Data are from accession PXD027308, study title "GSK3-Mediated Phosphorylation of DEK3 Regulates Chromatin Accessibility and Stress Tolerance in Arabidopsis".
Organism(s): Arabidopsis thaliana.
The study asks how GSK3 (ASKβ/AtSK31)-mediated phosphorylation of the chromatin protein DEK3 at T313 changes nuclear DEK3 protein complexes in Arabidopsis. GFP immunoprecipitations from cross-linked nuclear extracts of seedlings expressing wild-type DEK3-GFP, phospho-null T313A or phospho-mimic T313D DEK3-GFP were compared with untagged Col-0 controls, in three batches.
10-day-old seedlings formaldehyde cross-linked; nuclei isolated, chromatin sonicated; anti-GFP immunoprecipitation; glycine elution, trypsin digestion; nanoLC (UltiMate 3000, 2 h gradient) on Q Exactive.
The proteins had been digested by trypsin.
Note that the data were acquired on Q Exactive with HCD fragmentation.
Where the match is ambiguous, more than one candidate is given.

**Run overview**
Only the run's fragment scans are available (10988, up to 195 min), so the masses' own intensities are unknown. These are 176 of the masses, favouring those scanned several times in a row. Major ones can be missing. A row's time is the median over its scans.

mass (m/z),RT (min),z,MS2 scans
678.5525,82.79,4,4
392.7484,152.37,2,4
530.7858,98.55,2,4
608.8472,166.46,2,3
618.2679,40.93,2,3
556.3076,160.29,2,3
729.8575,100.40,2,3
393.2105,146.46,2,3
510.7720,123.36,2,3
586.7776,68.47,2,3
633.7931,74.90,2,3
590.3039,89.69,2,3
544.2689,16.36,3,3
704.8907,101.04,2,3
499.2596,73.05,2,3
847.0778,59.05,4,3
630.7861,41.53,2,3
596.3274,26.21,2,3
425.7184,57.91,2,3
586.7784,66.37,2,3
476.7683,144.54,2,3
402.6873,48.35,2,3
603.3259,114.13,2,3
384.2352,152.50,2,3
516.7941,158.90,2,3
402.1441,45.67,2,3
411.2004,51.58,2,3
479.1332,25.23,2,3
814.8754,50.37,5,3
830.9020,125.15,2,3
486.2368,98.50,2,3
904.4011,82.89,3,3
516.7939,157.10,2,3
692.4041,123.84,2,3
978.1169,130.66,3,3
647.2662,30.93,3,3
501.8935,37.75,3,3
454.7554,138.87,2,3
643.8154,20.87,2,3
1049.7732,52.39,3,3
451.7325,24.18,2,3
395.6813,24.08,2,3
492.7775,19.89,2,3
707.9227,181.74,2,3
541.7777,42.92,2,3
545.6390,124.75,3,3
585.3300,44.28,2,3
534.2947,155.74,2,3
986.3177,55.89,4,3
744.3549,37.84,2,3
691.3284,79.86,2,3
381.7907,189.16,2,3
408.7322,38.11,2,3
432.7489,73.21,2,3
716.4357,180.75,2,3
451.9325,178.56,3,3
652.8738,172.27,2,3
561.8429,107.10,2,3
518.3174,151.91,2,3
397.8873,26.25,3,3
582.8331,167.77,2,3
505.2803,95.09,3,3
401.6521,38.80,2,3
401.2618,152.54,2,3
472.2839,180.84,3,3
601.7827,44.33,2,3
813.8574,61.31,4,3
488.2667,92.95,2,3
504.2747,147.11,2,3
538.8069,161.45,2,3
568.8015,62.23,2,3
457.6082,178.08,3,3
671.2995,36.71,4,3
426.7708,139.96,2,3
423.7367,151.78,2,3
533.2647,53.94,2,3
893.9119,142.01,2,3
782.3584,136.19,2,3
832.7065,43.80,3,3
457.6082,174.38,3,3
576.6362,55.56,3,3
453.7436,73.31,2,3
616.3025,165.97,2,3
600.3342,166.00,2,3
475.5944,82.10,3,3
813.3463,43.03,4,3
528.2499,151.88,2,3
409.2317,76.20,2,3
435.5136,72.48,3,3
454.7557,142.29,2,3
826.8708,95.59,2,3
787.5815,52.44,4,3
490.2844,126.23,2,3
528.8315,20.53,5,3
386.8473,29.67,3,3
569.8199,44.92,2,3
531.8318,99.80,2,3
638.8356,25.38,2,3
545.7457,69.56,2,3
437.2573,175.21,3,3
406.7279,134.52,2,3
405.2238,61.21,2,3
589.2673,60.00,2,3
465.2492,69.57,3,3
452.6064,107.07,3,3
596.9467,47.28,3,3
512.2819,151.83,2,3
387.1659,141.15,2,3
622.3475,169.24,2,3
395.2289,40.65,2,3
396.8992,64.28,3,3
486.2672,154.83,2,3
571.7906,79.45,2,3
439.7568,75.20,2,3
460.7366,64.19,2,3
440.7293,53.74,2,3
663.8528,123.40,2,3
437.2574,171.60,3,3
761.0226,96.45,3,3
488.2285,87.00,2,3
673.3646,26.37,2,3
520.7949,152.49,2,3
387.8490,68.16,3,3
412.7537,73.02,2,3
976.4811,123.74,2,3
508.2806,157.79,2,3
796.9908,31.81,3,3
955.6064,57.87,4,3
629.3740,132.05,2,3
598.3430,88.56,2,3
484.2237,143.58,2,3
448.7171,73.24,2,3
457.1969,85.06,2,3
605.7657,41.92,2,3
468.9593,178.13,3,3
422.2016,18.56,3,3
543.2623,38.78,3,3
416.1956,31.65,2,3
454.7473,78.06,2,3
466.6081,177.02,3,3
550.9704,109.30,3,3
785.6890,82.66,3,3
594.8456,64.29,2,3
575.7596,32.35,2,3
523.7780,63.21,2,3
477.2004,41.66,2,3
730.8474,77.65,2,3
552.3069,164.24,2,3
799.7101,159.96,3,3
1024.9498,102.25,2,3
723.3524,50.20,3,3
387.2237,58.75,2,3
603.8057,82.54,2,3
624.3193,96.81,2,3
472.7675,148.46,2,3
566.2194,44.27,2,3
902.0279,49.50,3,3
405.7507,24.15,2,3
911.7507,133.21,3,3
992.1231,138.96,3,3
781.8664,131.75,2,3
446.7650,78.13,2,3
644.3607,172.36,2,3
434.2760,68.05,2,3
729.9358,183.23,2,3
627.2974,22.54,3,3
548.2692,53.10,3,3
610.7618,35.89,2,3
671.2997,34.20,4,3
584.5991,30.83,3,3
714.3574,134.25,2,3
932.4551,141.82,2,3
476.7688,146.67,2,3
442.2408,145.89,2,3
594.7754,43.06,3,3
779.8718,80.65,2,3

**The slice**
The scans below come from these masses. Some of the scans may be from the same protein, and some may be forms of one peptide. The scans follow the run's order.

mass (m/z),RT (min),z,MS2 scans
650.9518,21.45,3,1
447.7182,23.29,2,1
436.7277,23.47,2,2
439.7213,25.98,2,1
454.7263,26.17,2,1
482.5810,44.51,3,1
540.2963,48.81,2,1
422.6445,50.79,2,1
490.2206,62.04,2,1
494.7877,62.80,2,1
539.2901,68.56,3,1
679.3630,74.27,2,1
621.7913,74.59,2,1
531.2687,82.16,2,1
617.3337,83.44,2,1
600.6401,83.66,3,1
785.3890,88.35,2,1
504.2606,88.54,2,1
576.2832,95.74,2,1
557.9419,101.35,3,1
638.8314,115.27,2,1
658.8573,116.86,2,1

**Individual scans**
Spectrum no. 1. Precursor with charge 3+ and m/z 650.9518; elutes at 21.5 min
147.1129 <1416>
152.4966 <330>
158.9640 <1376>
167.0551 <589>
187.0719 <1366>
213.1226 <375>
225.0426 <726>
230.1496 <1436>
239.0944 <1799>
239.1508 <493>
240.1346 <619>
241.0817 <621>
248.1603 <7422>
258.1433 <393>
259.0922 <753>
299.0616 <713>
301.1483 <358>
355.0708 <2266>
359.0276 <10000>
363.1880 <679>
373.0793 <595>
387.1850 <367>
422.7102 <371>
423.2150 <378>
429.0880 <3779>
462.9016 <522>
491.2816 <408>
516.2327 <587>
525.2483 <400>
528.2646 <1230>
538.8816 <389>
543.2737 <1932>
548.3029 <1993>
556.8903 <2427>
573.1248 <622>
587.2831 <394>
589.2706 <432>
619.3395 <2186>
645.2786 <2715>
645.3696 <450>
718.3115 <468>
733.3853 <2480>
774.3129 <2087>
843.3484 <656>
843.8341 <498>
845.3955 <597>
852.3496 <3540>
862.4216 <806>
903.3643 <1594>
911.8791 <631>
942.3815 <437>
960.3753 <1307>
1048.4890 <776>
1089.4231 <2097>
Interpreted peaks:
147.1129: y1 +K
248.1603: y2 +T
363.1880: y3 +D
491.2816: y4 +K
548.3029: y5 +G
619.3395: y6 +A
733.3853: y7 +N
862.4216: y8 +E
1048.4890: y10 +GE
589.2706: y11²⁺ +E
718.3115: y13²⁺ +EE
911.8791: y16²⁺ +EEE
258.1433: b2 +KE
387.1850: b3 +E
516.2327: b4 +E
645.2786: b5 +E
774.3129: b6 +E
903.3643: b7 +E
960.3753: b8 +G
1089.4231: b9 +E
852.3496: b15²⁺
845.3955: y8-NH3
422.7102: y8-H2O²⁺
240.1346: b2-H2O
942.3815: b8-H2O
843.3484: b15-H2O²⁺
843.8341: b15-NH3²⁺
230.1496: a2
187.0719: int(EG)
241.0817: int(EE-H2O)
259.0922: int(EE)
301.1483: int(GKD)
423.2150: y8-H2O²⁺ M+1
Peptide: KEEEEEEGEENAGKDTK
Confidence in the match: near certain, 99%
Source protein: Tudor/PWWP/MBT superfamily protein (At5g10950, Q9LEU5)

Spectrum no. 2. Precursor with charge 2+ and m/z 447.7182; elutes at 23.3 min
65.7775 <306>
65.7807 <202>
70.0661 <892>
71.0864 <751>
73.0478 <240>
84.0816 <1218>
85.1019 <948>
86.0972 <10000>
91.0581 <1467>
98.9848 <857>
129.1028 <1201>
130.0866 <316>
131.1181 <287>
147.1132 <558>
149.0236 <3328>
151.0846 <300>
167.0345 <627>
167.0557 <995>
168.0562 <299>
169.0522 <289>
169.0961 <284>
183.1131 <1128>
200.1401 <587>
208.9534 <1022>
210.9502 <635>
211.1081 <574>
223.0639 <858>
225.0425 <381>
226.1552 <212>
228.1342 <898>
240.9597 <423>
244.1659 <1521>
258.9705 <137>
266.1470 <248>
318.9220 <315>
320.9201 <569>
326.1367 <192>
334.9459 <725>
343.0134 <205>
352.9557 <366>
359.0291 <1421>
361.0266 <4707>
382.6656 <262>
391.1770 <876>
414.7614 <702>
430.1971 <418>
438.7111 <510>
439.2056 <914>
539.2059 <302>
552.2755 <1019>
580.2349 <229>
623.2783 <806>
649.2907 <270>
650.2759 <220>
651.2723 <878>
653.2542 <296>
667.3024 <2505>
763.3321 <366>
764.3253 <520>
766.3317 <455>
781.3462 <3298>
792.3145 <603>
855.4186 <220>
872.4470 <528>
Interpreted peaks: none
Peptide: unidentified

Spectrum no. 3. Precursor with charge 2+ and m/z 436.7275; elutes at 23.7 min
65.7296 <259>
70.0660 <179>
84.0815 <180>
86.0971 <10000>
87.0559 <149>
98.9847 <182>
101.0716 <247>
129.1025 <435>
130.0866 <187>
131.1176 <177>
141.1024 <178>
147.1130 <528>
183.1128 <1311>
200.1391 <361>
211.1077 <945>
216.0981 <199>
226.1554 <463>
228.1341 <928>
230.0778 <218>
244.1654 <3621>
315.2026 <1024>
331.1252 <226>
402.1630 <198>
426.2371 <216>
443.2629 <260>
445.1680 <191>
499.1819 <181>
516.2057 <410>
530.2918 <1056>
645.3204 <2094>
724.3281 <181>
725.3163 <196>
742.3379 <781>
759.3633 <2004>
Interpreted peaks:
147.1130: y1 +K
244.1654: y2 +P
315.2026: y3 +A
443.2629: y4 +Q
530.2918: y5 +S
645.3204: y6 +D
759.3633: y7 +N
228.1341: b2 +LN
129.1025: y1-H2O
130.0866: y1-NH3
226.1554: y2-H2O
426.2371: y4-NH3
742.3379: y7-NH3
211.1077: b2-NH3
200.1391: a2
216.0981: int(SQ)
230.0778: int(ND)
331.1252: int(DSQ)
402.1630: int(DSQA)
445.1680: int(NDSQ)
70.0660: imm(P)
84.0815: imm(K-NH3)
86.0971: imm(L/I)
87.0559: imm(N)
101.0716: imm(Q)
Peptide: LNDSQAPK
Confidence in the match: near certain, 99%
Source protein: Immunoglobulin G-binding protein A (spa, P38507, Staphylococcus aureus), a common contaminant

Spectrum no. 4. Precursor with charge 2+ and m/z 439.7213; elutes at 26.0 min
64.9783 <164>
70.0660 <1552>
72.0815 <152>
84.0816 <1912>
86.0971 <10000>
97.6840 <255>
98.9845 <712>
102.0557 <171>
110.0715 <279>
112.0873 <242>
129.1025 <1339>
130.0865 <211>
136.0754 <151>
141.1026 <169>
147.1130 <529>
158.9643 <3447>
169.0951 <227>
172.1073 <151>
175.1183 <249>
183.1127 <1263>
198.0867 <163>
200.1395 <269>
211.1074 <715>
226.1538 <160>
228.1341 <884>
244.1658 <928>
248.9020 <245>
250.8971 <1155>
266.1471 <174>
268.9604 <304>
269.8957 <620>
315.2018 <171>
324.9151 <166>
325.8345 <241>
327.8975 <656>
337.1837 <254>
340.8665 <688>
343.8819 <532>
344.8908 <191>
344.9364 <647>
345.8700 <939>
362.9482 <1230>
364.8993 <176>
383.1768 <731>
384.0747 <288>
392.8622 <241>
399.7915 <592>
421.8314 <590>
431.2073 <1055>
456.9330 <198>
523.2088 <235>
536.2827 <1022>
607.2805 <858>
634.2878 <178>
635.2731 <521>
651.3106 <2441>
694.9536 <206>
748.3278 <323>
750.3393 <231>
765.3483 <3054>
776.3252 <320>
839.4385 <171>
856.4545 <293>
Interpreted peaks:
147.1130: y1 +K
244.1658: y2 +P
315.2018: y3 +A
651.3106: y6 +D(na)AQ
765.3483: y7 +N
383.1768: y7²⁺
228.1341: b2 +LN
635.2731: b6
129.1025: y1-H2O
130.0865: y1-NH3
226.1538: y2-H2O
634.2878: y6-NH3
748.3278: y7-NH3
211.1074: b2-NH3
200.1395: a2
607.2805: a6
431.2073: parent-NH3²⁺
141.1026: int(AP-CO)
169.0951: int(AP)
70.0660: imm(P)
84.0816: imm(K-NH3)
86.0971: imm(L/I)
Peptide: LNDAQAPK, carrying a sodium ion in place of a proton (+21.982 Da) at an undetermined site
Confidence in the match: very likely, 90%
Source protein: Immunoglobulin G-binding protein A (spa, P38507, Staphylococcus aureus), a common contaminant

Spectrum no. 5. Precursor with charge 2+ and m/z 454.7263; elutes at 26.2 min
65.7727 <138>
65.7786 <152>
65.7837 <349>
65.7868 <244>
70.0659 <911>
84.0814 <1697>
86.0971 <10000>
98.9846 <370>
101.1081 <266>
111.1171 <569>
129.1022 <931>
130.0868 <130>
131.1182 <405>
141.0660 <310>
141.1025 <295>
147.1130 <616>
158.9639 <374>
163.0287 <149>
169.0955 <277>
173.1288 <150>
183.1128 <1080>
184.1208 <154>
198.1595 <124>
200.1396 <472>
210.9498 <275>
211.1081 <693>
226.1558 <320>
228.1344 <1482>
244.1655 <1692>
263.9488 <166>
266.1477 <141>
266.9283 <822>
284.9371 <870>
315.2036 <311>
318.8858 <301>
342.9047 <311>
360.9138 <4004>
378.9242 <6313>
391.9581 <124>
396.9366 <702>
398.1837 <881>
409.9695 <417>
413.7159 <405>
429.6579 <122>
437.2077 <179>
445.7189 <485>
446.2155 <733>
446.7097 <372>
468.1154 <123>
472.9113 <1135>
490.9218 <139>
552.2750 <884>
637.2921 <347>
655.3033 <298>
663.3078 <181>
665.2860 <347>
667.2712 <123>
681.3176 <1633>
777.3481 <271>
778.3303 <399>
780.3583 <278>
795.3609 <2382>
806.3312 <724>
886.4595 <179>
Interpreted peaks:
147.1130: y1 +K
244.1655: y2 +P
315.2036: y3 +A
681.3176: y6 +E(na)SQ
795.3609: y7 +N
398.1837: y7²⁺
228.1344: b2 +LN
665.2860: b6
129.1022: y1-H2O
130.0868: y1-NH3
226.1558: y2-H2O
663.3078: y6-H2O
777.3481: y7-H2O
778.3303: y7-NH3
211.1081: b2-NH3
200.1396: a2
637.2921: a6
445.7189: parent-H2O²⁺
446.2155: parent-NH3²⁺
141.1025: int(AP-CO)
169.0955: int(AP)
70.0659: imm(P)
84.0814: imm(K-NH3)
86.0971: imm(L/I)
101.1081: imm(K)
Peptide: LNESQAPK, carrying a sodium ion in place of a proton (+21.982 Da) at an undetermined site
Confidence in the match: very likely, 90%
Source protein: Immunoglobulin G-binding protein A (spa, P38507, Staphylococcus aureus), a common contaminant

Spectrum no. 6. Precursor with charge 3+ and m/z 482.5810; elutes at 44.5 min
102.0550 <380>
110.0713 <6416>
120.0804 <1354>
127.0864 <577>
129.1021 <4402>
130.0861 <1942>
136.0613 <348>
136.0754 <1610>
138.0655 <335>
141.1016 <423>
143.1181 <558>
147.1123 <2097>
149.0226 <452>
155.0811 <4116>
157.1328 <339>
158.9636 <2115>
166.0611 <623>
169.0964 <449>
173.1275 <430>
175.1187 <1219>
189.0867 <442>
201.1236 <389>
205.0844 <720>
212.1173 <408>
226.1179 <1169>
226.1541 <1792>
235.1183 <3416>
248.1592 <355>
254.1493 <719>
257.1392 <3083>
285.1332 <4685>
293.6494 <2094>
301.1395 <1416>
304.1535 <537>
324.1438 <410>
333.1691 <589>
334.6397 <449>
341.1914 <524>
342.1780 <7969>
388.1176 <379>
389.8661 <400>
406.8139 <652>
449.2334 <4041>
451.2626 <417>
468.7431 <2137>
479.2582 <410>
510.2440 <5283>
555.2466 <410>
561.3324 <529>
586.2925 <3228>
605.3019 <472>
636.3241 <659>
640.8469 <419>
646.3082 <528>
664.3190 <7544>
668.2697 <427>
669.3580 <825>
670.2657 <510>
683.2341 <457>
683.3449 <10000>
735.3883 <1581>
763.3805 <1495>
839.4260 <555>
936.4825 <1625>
Interpreted peaks:
147.1123: y1 +K
248.1592: y2 +T
449.2334: y4 +SN
586.2925: y5 +H
293.6494: y5²⁺
683.3449: y6 +P
342.1780: y6²⁺
839.4260: y8 +GV
936.4825: y9 +P
468.7431: y9²⁺
285.1332: b2 +HF
510.2440: b5 +GPA
304.1535: b6²⁺ +P
664.3190: b7 +G
763.3805: b8 +V
129.1021: y1-H2O
130.0861: y1-NH3
333.1691: y6-H2O²⁺
324.1438: b3-H2O
646.3082: b7-H2O
257.1392: a2
636.3241: a7
735.3883: a8
127.0864: int(GP-CO)
141.1016: int(PA-CO)
155.0811: int(GP)
169.0964: int(PA)
226.1179: int(GPA)
235.1183: int(PH)
254.1493: int(PGV)
110.0713: imm(H)
120.0804: imm(F)
Peptide: HFGPAPGVPHSNTK
Confidence in the match: near certain, 99%
Source protein: Large ribosomal subunit protein eL18x (RPL18C, Q940B0)

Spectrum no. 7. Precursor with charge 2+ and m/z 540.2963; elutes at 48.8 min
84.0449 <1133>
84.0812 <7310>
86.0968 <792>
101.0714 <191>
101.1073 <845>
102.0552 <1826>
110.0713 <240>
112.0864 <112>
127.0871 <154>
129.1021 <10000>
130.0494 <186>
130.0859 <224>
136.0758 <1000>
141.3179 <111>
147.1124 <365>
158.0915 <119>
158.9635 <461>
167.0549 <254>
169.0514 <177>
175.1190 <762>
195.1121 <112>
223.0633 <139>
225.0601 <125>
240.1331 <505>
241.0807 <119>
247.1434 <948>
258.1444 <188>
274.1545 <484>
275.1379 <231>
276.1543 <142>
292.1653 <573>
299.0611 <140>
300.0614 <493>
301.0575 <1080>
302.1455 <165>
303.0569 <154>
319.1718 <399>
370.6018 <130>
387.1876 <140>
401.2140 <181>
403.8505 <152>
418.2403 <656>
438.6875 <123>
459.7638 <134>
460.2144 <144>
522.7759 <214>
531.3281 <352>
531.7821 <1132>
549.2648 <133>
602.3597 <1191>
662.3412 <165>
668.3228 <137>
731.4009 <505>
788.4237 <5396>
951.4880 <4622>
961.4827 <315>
Interpreted peaks:
175.1190: y1 +R
319.1718: y3 +GS
418.2403: y4 +V
531.3281: y5 +L
602.3597: y6 +A
731.4009: y7 +E
788.4237: y8 +G
951.4880: y9 +Y
292.1653: b2 +KY
549.2648: b5 +GEA
275.1379: b5²⁺
662.3412: b6 +L
158.0915: y1-NH3
302.1455: y3-NH3
401.2140: y4-NH3
274.1545: b2-H2O
460.2144: b4-H2O
101.1073: a1
531.7821: parent-NH3²⁺
84.0449: imm(E-H2O)
84.0812: imm(K-NH3)
86.0968: imm(L/I)
102.0552: imm(E)
112.0864: imm(R-NH3)
136.0758: imm(Y)
Peptide: KYGEALVGSR
Confidence in the match: near certain, 99%
Source protein: Tudor/PWWP/MBT superfamily protein (At5g10950, Q9LEU5)

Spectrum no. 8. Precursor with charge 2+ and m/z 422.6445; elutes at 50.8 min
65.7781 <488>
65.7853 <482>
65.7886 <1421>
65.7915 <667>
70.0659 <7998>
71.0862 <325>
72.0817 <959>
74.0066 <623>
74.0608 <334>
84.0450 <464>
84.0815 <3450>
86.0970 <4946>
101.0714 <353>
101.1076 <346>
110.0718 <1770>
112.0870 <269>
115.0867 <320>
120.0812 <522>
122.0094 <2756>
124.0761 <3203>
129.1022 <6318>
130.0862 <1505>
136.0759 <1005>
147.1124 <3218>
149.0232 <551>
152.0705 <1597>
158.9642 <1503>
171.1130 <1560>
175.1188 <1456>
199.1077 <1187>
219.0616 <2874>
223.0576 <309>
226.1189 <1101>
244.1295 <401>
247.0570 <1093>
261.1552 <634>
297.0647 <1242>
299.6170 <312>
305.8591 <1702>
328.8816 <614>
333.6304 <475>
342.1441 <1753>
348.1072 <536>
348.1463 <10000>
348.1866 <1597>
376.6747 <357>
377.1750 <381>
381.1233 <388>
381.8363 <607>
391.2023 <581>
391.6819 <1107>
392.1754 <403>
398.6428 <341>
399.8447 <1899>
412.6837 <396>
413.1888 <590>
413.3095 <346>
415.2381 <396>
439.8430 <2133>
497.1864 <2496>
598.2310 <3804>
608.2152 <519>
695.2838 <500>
Interpreted peaks:
147.1124: y1 +K
261.1552: y2 +N
348.1866: y3 +S
497.1864: y4 +C[+45.9877]
598.2310: y5 +T
299.6170: y5²⁺
695.2838: y6 +P
348.1463: y6²⁺
247.0570: b2 +C[+45.9877]P
348.1072: b3 +T
129.1022: y1-H2O
130.0862: y1-NH3
244.1295: y2-NH3
122.0094: a1
219.0616: a2
171.1130: int(PT-CO)
199.1077: int(PT)
70.0659: imm(P)
74.0608: imm(T)
84.0815: imm(K-NH3)
101.1076: imm(K)
Peptide: C[+45.9877]PTC[+45.9877]SNK
Confidence in the match: very likely, 90%
Source protein: PHD finger protein ALFIN-LIKE 6 (AL6, Q8S8M9) (or a close relative)

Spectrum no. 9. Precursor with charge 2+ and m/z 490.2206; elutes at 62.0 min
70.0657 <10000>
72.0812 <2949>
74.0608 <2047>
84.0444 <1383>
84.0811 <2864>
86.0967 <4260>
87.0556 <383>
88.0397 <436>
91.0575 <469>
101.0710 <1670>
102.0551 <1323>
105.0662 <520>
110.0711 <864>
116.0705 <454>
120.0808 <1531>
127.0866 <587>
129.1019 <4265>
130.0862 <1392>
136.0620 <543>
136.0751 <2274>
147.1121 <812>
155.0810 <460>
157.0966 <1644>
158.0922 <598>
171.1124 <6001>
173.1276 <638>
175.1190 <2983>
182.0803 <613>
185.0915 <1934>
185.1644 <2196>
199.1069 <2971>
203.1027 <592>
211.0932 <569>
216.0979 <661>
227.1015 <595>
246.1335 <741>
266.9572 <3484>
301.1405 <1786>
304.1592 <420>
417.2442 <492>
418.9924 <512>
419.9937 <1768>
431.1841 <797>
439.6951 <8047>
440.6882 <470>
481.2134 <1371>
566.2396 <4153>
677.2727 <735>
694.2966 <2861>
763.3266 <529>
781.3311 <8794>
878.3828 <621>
Interpreted peaks:
175.1190: y1 +R
304.1592: y2 +E
417.2442: y3 +L
566.2396: y4 +C[+45.9877]
694.2966: y5 +Q
781.3311: y6 +S
878.3828: y7 +P
439.6951: y7²⁺
199.1069: b2 +TP
158.0922: y1-NH3
677.2727: y5-NH3
763.3266: y6-H2O
431.1841: y7-NH3²⁺
74.0608: a1
171.1124: a2
481.2134: parent-H2O²⁺
157.0966: int(PS-CO)
185.0915: int(PS)
216.0979: int(SQ)
70.0657: imm(P)
84.0444: imm(E-H2O)
86.0967: imm(L/I)
101.0710: imm(Q)
102.0551: imm(E)
Peptide: TPSQC[+45.9877]LER
Confidence in the match: very likely, 90%
Source protein: Cell division cycle 5-like protein (CDC5, P92948)

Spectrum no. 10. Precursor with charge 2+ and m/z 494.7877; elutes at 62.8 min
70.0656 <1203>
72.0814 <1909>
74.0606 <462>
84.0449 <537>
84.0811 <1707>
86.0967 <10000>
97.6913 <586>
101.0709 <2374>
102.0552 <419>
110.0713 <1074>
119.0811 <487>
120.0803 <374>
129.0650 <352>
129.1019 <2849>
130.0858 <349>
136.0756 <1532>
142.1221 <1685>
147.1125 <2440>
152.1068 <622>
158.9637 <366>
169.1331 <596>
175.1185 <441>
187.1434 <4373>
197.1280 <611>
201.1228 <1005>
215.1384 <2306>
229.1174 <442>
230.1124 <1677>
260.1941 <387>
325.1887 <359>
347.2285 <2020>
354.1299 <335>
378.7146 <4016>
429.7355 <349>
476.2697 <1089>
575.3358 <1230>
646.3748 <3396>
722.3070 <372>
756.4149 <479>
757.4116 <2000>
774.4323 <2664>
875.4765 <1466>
Interpreted peaks:
147.1125: y1 +K
260.1941: y2 +L
347.2285: y3 +S
476.2697: y4 +E
575.3358: y5 +V
646.3748: y6 +A
774.4323: y7 +Q
875.4765: y8 +T
215.1384: b2 +LT
129.1019: y1-H2O
130.0858: y1-NH3
756.4149: y7-H2O
757.4116: y7-NH3
378.7146: y7-H2O²⁺
429.7355: y8-NH3²⁺
197.1280: b2-H2O
325.1887: b3-H2O
187.1434: a2
201.1228: int(SL)
229.1174: int(VE)
230.1124: int(TQ)
72.0814: imm(V)
74.0606: imm(T)
84.0449: imm(E-H2O)
84.0811: imm(K-NH3)
86.0967: imm(L/I)
101.0709: imm(Q)
102.0552: imm(E)
Peptide: LTQAVESLK
Confidence in the match: near certain, 99%
Source protein: Structural maintenance of chromosomes protein 1 (SMC1, Q6Q1P4)

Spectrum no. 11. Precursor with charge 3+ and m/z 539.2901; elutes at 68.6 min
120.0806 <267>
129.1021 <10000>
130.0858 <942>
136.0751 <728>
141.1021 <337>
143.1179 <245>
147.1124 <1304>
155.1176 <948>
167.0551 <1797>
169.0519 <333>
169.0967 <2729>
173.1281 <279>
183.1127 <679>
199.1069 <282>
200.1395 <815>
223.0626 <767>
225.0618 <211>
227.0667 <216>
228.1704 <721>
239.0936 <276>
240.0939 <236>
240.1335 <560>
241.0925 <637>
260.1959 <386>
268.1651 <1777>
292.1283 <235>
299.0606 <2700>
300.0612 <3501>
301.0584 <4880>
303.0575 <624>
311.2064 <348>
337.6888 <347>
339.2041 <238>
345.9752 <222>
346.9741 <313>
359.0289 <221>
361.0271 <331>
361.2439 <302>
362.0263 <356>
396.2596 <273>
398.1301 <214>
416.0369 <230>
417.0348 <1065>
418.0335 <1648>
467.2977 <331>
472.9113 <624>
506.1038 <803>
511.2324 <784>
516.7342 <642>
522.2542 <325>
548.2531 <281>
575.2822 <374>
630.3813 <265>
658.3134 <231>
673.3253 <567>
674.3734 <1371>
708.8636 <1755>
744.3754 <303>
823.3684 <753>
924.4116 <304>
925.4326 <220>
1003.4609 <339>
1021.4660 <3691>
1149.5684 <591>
Interpreted peaks:
147.1124: y1 +K
260.1959: y2 +L
361.2439: y3 +T
674.3734: y6 +PTD
337.6888: y6²⁺
823.3684: y7 +C[+45.9877]
924.4116: y8 +T
1021.4660: y9 +P
511.2324: y9²⁺
1149.5684: y10 +K
575.2822: y10²⁺
708.8636: y13²⁺ +PAV
472.9113: y13³⁺
744.3754: y14²⁺ +A
200.1395: b2 +KA
467.2977: b5 +PAV
129.1021: y1-H2O
130.0858: y1-NH3
1003.4609: y9-H2O
183.1127: b2-NH3
240.1335: int(APA)
268.1651: int(PAV)
339.2041: int(APAV)
396.2596: int(PAVK)
Peptide: KAPAVKPTC[+45.9877]PTDTLK
Confidence in the match: very likely, 90%
Source protein: At2g45180 (At2g45180, Q42044)

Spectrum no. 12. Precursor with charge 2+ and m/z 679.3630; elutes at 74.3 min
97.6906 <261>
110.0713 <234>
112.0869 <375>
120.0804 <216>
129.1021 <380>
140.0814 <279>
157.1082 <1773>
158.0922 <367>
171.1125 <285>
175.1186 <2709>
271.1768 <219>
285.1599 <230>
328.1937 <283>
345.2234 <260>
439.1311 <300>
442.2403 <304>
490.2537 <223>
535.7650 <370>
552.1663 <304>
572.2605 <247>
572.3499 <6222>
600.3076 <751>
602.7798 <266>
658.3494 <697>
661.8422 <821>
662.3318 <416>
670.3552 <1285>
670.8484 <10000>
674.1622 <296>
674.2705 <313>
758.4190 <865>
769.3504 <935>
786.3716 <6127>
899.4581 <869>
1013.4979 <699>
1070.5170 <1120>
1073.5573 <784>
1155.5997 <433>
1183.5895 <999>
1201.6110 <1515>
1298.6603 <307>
Interpreted peaks:
175.1186: y1 +R
345.2234: y3 +GL
572.3499: y5 +IN
758.4190: y7 +AD
1073.5573: y10 +SVE
1201.6110: y11 +Q
600.3076: b5
786.3716: b7 +AD
899.4581: b8 +I
1013.4979: b9 +N
1070.5170: b10 +G
535.7650: b10²⁺
1183.5895: b11 +L
157.1082: y1-H2O
158.0922: y1-NH3
271.1768: y2-NH3
328.1937: y3-NH3
442.2403: y4-NH3
769.3504: b7-NH3
670.3552: parent-H2O²⁺
670.8484: parent-NH3²⁺
171.1125: int(GL)
112.0869: imm(R-NH3)
Peptide: RQSVEADINGLR
Confidence in the match: near certain, 99%

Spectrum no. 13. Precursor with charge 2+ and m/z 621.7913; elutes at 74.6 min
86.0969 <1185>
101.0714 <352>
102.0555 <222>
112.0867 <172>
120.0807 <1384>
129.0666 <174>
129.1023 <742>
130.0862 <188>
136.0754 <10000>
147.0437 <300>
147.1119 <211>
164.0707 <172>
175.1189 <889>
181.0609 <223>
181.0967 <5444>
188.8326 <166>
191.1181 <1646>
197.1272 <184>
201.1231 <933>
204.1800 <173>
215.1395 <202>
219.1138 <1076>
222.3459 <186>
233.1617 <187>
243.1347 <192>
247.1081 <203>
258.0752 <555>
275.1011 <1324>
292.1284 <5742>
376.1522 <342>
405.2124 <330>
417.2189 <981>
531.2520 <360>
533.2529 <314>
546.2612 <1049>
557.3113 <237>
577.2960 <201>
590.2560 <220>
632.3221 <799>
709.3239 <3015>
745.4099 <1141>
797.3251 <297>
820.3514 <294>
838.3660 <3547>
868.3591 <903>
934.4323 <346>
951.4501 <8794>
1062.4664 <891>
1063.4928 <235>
Interpreted peaks:
175.1189: y1 +R
417.2189: y3 +QN
546.2612: y4 +E
709.3239: y5 +Y
838.3660: y6 +E
951.4501: y7 +L
292.1284: b2 +YQ
405.2124: b3 +L
820.3514: y6-H2O
934.4323: y7-NH3
531.2520: y8-H2O²⁺
275.1011: b2-NH3
215.1395: int(LE-CO)
243.1347: int(LE)
86.0969: imm(L/I)
101.0714: imm(Q)
102.0555: imm(E)
112.0867: imm(R-NH3)
136.0754: imm(Y)
Peptide: YQLEYEQNR
Confidence in the match: near certain, 99%
Source protein: Structural maintenance of chromosomes protein 1 (SMC1, Q6Q1P4)

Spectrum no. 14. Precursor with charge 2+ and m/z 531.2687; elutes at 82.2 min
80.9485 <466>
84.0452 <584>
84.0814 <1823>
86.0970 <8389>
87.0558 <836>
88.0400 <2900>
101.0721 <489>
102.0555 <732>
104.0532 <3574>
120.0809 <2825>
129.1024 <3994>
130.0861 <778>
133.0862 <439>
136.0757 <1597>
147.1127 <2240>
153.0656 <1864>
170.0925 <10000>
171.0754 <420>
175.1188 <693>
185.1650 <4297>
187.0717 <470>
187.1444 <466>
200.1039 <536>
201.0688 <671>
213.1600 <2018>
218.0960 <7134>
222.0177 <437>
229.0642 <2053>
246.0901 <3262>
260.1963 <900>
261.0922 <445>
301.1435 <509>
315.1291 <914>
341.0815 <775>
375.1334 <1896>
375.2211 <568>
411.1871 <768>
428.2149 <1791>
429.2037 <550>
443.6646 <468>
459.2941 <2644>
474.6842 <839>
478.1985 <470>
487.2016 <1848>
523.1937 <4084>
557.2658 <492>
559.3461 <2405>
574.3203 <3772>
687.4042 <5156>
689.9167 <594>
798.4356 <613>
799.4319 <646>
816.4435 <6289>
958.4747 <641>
Interpreted peaks:
147.1127: y1 +K
260.1963: y2 +I
459.2941: y4 +QA
574.3203: y5 +D
687.4042: y6 +L
816.4435: y7 +E
246.0901: b2 +NM
375.1334: b3 +E
129.1024: y1-H2O
130.0861: y1-NH3
798.4356: y7-H2O
229.0642: b2-NH3
87.0558: a1
218.0960: a2
200.1039: int(QA)
261.0922: int(ME)
315.1291: int(DQA)
428.2149: int(LDQA)
84.0452: imm(E-H2O)
84.0814: imm(K-NH3)
86.0970: imm(L/I)
88.0400: imm(D)
101.0721: imm(Q)
102.0555: imm(E)
104.0532: imm(M)
Peptide: NMELDQAIK
Confidence in the match: near certain, 99%
Source protein: hypothetical protein (AT9943_LOCUS21364, A0A7G2FDR9)

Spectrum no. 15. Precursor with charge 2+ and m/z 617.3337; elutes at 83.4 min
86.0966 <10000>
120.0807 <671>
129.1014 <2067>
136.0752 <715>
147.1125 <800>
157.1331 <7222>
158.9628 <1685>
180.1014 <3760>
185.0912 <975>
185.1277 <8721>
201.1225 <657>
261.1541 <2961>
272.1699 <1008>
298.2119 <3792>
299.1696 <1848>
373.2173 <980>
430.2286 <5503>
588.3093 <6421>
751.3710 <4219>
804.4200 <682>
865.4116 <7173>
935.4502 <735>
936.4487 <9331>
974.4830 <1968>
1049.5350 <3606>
Interpreted peaks:
272.1699: y2 +PR
373.2173: y3 +T
588.3093: y5 +SQ
751.3710: y6 +Y
865.4116: y7 +N
936.4487: y8 +A
1049.5350: y9 +L
185.1277: b2 +AL
298.2119: b3 +L
157.1331: a2
299.1696: int(LAN)
86.0966: imm(L/I)
136.0752: imm(Y)
Peptide: ALLANYSQTPR
Confidence in the match: near certain, 99%
Source protein: Cell division cycle 5-like protein (CDC5, P92948)

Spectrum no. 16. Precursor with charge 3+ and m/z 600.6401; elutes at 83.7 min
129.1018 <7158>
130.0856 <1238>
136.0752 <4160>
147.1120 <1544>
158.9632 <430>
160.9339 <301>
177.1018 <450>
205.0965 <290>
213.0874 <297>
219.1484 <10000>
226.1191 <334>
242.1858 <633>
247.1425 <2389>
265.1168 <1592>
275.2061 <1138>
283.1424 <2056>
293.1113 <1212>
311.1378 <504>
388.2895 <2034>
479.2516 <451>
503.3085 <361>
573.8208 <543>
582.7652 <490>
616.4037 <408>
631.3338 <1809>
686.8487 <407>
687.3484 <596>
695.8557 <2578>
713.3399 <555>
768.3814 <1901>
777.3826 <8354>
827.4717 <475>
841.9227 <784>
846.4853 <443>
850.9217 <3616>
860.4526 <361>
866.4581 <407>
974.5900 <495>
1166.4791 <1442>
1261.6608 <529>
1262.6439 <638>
Interpreted peaks:
147.1120: y1 +K
275.2061: y2 +K
388.2895: y3 +L
616.4037: y5 +LD
846.4853: y7 +ET
974.5900: y8 +K
573.8208: y10²⁺ +GD
1261.6608: y11 +D
631.3338: y11²⁺
695.8557: y12²⁺ +E
777.3826: y13²⁺ +Y
850.9217: y14²⁺ +F
247.1425: b2 +VF
129.1018: y1-H2O
130.0856: y1-NH3
686.8487: y12-H2O²⁺
687.3484: y12-NH3²⁺
768.3814: y13-H2O²⁺
841.9227: y14-H2O²⁺
1166.4791: b10-H2O
219.1484: a2
242.1858: int(LK)
265.1168: int(YE-CO)
283.1424: int(FY-CO)
293.1113: int(YE)
311.1378: int(FY)
136.0752: imm(Y)
Peptide: VFYEDGDKETLDLKK
Confidence in the match: near certain, 99%
Source protein: Tudor/PWWP/MBT superfamily protein (At5g10950, Q9LEU5)

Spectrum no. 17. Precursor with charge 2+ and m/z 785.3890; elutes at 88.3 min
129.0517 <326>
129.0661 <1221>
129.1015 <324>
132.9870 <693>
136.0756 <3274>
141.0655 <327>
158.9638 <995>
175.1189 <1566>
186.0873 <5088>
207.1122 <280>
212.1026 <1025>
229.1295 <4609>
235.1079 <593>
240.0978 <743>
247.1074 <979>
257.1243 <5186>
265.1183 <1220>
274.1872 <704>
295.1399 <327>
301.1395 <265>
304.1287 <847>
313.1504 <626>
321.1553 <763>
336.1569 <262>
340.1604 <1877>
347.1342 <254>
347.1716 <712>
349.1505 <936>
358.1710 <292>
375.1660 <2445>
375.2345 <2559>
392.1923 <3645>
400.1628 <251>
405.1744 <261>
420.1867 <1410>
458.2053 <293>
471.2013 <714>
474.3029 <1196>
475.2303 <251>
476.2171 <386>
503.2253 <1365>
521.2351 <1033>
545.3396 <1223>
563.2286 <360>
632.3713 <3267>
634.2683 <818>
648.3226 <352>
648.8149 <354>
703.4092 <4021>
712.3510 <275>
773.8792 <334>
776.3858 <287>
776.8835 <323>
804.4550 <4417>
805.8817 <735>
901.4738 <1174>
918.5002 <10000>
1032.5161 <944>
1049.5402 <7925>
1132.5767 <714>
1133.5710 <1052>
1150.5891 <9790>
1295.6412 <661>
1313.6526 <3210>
Interpreted peaks:
175.1189: y1 +R
274.1872: y2 +V
375.2345: y3 +T
474.3029: y4 +V
545.3396: y5 +A
632.3713: y6 +S
703.4092: y7 +A
804.4550: y8 +T
918.5002: y9 +N
1049.5402: y10 +M
1150.5891: y11 +T
1313.6526: y12 +Y
129.0661: b2 +AG
186.0873: b3 +G
257.1243: b4 +A
420.1867: b5 +Y
521.2351: b6 +T
901.4738: y9-NH3
1032.5161: y10-NH3
1132.5767: y11-H2O
1133.5710: y11-NH3
1295.6412: y12-H2O
648.3226: y12-H2O²⁺
648.8149: y12-NH3²⁺
712.3510: y14-H2O²⁺
503.2253: b6-H2O
634.2683: b7-H2O
229.1295: a4
392.1923: a5
776.3858: parent-H2O²⁺
207.1122: int(AY-CO)
235.1079: int(AY)
247.1074: int(YT-H2O)
265.1183: int(YT)
336.1569: int(AYT)
349.1505: int(GGAY)
136.0756: imm(Y)
776.8835: parent-H2O²⁺ M+1
Peptide: AGGAYTMNTASAVTVR
Confidence in the match: near certain, 99%
Source protein: Large ribosomal subunit protein eL43y (RPL37AC, Q8RXU5) (or a close relative)

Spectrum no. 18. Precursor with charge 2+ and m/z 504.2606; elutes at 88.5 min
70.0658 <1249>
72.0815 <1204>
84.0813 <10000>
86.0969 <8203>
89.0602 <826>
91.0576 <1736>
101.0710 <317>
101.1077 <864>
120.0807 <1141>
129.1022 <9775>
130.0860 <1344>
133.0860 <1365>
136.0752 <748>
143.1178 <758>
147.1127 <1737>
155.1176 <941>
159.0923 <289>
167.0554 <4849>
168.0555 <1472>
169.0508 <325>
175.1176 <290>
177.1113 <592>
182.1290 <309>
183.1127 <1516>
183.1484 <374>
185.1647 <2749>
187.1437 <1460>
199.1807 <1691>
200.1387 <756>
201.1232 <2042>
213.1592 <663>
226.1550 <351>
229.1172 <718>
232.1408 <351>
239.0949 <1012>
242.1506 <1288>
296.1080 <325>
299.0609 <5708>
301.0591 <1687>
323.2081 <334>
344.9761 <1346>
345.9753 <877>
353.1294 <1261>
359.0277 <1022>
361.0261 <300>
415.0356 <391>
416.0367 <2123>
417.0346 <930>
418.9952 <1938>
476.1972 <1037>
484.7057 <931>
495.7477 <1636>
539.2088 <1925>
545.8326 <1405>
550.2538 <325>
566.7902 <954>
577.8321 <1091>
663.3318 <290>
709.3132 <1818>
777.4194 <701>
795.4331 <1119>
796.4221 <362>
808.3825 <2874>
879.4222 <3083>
Interpreted peaks:
147.1127: y1 +K
296.1080: y2 +C[+45.9877]
353.1294: y3 +G
539.2088: y4 +W
709.3132: y6 +GI
808.3825: y7 +V
879.4222: y8 +A
200.1387: b2 +KA
129.1022: y1-H2O
130.0860: y1-NH3
182.1290: b2-H2O
183.1127: b2-NH3
226.1550: b5-H2O²⁺
101.1077: a1
495.7477: parent-NH3²⁺
72.0815: imm(V)
84.0813: imm(K-NH3)
86.0969: imm(L/I)
159.0923: imm(W)
Peptide: KAVGIWGC[+45.9877]K
Confidence in the match: very likely, 90%
Source protein: Large ribosomal subunit protein eL43y (RPL37AC, Q8RXU5)

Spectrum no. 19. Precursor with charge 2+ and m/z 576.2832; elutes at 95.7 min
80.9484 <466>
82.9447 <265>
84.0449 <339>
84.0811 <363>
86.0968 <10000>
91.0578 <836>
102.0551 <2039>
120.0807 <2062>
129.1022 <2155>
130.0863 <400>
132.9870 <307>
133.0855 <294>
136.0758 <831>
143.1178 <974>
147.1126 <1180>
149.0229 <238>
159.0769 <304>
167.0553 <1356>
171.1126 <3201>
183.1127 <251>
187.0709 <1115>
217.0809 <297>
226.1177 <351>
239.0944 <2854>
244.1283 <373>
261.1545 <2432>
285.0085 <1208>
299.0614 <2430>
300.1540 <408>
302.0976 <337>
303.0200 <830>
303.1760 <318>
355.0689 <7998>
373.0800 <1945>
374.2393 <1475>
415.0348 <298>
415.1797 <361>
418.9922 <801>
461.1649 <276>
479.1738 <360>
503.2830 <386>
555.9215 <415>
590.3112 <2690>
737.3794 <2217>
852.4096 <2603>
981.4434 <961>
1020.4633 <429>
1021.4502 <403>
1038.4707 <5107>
Interpreted peaks:
147.1126: y1 +K
261.1545: y2 +N
374.2393: y3 +L
503.2830: y4 +E
590.3112: y5 +S
737.3794: y6 +F
852.4096: y7 +D
981.4434: y8 +E
1038.4707: y9 +G
171.1126: b2 +LG
300.1540: b3 +E
415.1797: b4 +D
129.1022: y1-H2O
130.0863: y1-NH3
244.1283: y2-NH3
1020.4633: y9-H2O
1021.4502: y9-NH3
143.1178: a2
159.0769: int(GE-CO)
187.0709: int(GE)
217.0809: int(SE)
302.0976: int(GED)
479.1738: int(EDFS)
84.0449: imm(E-H2O)
84.0811: imm(K-NH3)
86.0968: imm(L/I)
102.0551: imm(E)
120.0807: imm(F)
Peptide: LGEDFSELNK
Confidence in the match: near certain, 99%
Source protein: hypothetical protein (AT9943_LOCUS8433, A0A7G2EF98)

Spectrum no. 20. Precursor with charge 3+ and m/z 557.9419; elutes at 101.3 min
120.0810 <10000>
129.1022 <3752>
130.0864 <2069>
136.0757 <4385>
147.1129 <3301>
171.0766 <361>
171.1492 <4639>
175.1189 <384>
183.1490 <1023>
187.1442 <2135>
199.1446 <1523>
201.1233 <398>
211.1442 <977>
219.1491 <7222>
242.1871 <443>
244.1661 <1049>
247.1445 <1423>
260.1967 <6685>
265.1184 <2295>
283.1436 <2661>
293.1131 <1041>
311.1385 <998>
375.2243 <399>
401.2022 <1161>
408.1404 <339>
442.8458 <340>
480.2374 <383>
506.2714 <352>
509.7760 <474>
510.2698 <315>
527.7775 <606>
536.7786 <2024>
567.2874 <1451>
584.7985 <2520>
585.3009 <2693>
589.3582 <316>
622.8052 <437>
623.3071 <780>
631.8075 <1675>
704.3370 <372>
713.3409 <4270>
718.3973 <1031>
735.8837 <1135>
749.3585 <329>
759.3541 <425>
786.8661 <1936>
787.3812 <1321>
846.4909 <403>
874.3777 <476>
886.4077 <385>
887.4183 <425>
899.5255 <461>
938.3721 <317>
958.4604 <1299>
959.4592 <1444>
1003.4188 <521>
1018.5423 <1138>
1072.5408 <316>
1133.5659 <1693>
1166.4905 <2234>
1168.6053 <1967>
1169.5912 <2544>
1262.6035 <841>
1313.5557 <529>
Relative to scan 16, this peptide measures about 128.09 Da lighter. Shared peaks include scan 16's b2 and y1. Shifted by that mass, divided by the ion's charge: scan 16's y3 to 260.1967 (y2 here), y7 to 718.3973 (y6 here), y8 to 846.4909 (y7 here), y10²⁺ to 509.7760 (y9²⁺ here), y11 to 1133.5659 (y10 here).
Interpreted peaks:
147.1129: y1 +K
260.1967: y2 +L
375.2243: y3 +D
589.3582: y5 +TL
718.3973: y6 +E
846.4909: y7 +K
1018.5423: y9 +GD
509.7760: y9²⁺
1133.5659: y10 +D
567.2874: y10²⁺
1262.6035: y11 +E
631.8075: y11²⁺
713.3409: y12²⁺ +Y
786.8661: y13²⁺ +F
247.1445: b2 +VF
129.1022: y1-H2O
130.0864: y1-NH3
242.1871: y2-H2O
622.8052: y11-H2O²⁺
704.3370: y12-H2O²⁺
1166.4905: b10-H2O
219.1491: a2
265.1184: int(YE-CO)
283.1436: int(FY-CO)
293.1131: int(YE)
311.1385: int(FY)
408.1404: int(YED)
120.0810: imm(F)
136.0757: imm(Y)
Peptide: VFYEDGDKETLDLK
Confidence in the match: near certain, 99%
Source protein: Tudor/PWWP/MBT superfamily protein (At5g10950, Q9LEU5)

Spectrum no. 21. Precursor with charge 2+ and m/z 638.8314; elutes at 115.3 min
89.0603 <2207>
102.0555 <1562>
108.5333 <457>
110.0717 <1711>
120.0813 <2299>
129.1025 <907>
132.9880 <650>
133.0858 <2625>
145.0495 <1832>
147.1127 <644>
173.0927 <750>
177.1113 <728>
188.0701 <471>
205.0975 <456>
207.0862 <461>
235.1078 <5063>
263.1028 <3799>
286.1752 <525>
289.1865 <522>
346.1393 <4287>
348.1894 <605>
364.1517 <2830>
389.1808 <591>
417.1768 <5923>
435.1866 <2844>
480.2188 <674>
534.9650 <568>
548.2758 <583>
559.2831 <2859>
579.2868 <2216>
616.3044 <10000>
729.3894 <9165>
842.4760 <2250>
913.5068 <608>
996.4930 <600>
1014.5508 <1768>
Interpreted peaks:
147.1127: y1 +K
348.1894: y4 +GSG
559.2831: y6 +PN
616.3044: y7 +G
729.3894: y8 +I
842.4760: y9 +I
913.5068: y10 +A
1014.5508: y11 +T
263.1028: b2 +DF
364.1517: b3 +T
435.1866: b4 +A
548.2758: b5 +I
129.1025: y1-H2O
346.1393: b3-H2O
417.1768: b4-H2O
235.1078: a2
173.0927: int(TA)
286.1752: int(TAI)
120.0813: imm(F)
Peptide: DFTAIIGPNGSGK
Confidence in the match: near certain, 99%
Source protein: Structural maintenance of chromosomes protein 1 (SMC1, Q6Q1P4)

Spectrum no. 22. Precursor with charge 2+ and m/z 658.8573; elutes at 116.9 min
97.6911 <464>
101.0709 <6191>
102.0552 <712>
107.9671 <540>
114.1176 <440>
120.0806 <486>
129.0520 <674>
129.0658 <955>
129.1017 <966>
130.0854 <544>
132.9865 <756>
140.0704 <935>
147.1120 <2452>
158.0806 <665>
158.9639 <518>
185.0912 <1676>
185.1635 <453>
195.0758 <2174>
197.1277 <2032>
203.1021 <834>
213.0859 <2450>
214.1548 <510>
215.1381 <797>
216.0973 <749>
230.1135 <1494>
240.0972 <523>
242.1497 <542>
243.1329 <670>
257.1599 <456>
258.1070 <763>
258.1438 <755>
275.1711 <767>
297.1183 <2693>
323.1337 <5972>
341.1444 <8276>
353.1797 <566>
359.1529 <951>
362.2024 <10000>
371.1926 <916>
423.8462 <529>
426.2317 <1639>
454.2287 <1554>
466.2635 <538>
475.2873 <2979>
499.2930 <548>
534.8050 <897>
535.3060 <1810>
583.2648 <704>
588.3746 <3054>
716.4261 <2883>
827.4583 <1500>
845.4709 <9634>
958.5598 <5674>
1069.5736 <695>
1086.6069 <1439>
Interpreted peaks:
147.1120: y1 +K
275.1711: y2 +Q
362.2024: y3 +S
475.2873: y4 +I
588.3746: y5 +L
716.4261: y6 +Q
845.4709: y7 +E
958.5598: y8 +I
1086.6069: y9 +Q
359.1529: b3 +ETQ
129.1017: y1-H2O
130.0854: y1-NH3
257.1599: y2-H2O
258.1438: y2-NH3
827.4583: y7-H2O
1069.5736: y9-NH3
534.8050: y9-H2O²⁺
535.3060: y9-NH3²⁺
213.0859: b2-H2O
341.1444: b3-H2O
454.2287: b4-H2O
583.2648: b5-H2O
102.0552: a1
203.1021: a2
214.1548: int(QI-CO)
215.1381: int(IE-CO)
216.0973: int(SQ)
230.1135: int(TQ)
240.0972: int(EQ-H2O)
242.1497: int(QI)
243.1329: int(IE)
258.1070: int(EQ)
353.1797: int(QIE-H2O)
371.1926: int(QIE)
101.0709: imm(Q)
Peptide: ETQIEQLISQK
Confidence in the match: near certain, 99%
Source protein: Structural maintenance of chromosomes protein 1 (SMC1, Q6Q1P4)

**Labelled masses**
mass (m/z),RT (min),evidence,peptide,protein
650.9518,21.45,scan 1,KEEEEEEGEENAGKDTK,Tudor/PWWP/MBT superfamily protein (Q9LEU5)
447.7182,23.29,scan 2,unknown,-
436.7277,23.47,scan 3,LNDSQAPK,"spa of Staphylococcus aureus, a contaminant"
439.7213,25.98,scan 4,"LNDAQAPK plus a sodium ion in place of a proton (+21.982 Da), site not determined","spa of Staphylococcus aureus, a contaminant"
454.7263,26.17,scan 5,"LNESQAPK, carrying a sodium ion in place of a proton (+21.982 Da) at an undetermined site","spa of Staphylococcus aureus, a contaminant"
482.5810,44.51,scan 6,HFGPAPGVPHSNTK,RPL18C
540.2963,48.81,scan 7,KYGEALVGSR,Tudor/PWWP/MBT superfamily protein (Q9LEU5)
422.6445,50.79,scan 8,C[+45.9877]PTC[+45.9877]SNK,AL6 (or a close relative)
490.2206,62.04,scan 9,TPSQC[+45.9877]LER,CDC5
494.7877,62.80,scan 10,LTQAVESLK,SMC1
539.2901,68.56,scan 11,KAPAVKPTC[+45.9877]PTDTLK,At2g45180 (Q42044)
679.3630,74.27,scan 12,RQSVEADINGLR,-
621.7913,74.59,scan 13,YQLEYEQNR,SMC1
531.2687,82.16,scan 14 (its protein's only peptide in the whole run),NMELDQAIK,hypothetical protein (A0A7G2FDR9) (rests on one peptide)
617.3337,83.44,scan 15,ALLANYSQTPR,CDC5
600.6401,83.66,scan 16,VFYEDGDKETLDLKK,Tudor/PWWP/MBT superfamily protein (Q9LEU5)
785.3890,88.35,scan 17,AGGAYTMNTASAVTVR,RPL37AC (or a close relative)
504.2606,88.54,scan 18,KAVGIWGC[+45.9877]K,RPL37AC
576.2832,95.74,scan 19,LGEDFSELNK,hypothetical protein (A0A7G2EF98)
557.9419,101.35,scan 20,VFYEDGDKETLDLK,Tudor/PWWP/MBT superfamily protein (Q9LEU5)
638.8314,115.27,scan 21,DFTAIIGPNGSGK,SMC1
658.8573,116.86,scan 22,ETQIEQLISQK,SMC1

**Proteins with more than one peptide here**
- Scans 1, 7, 16 and 20: 4 peptides of Tudor/PWWP/MBT superfamily protein (At5g10950, Q9LEU5). These scans cover residues 32-41, 69-83 and 373-389 of its 395 residues.
- Scans 3, 4 and 5: 3 peptides of Immunoglobulin G-binding protein A (spa, P38507, Staphylococcus aureus), a common contaminant. These scans cover residues 85-92, 146-153 and 262-269 of its 508 residues.
- Scans 9 and 15: 2 peptides of Cell division cycle 5-like protein (CDC5, P92948). These scans cover residues 91-98 and 335-345 of its 844 residues.
- Scans 10, 13, 21 and 22: 4 peptides of Structural maintenance of chromosomes protein 1 (SMC1, Q6Q1P4). These scans cover residues 33-45, 506-514, 823-831 and 918-928 of its 1218 residues.
- Scans 17 and 18: 2 peptides of Large ribosomal subunit protein eL43y (RPL37AC, Q8RXU5). These scans cover residues 50-58 and 65-80 of its 92 residues. 1 of the peptides could also come from a close relative.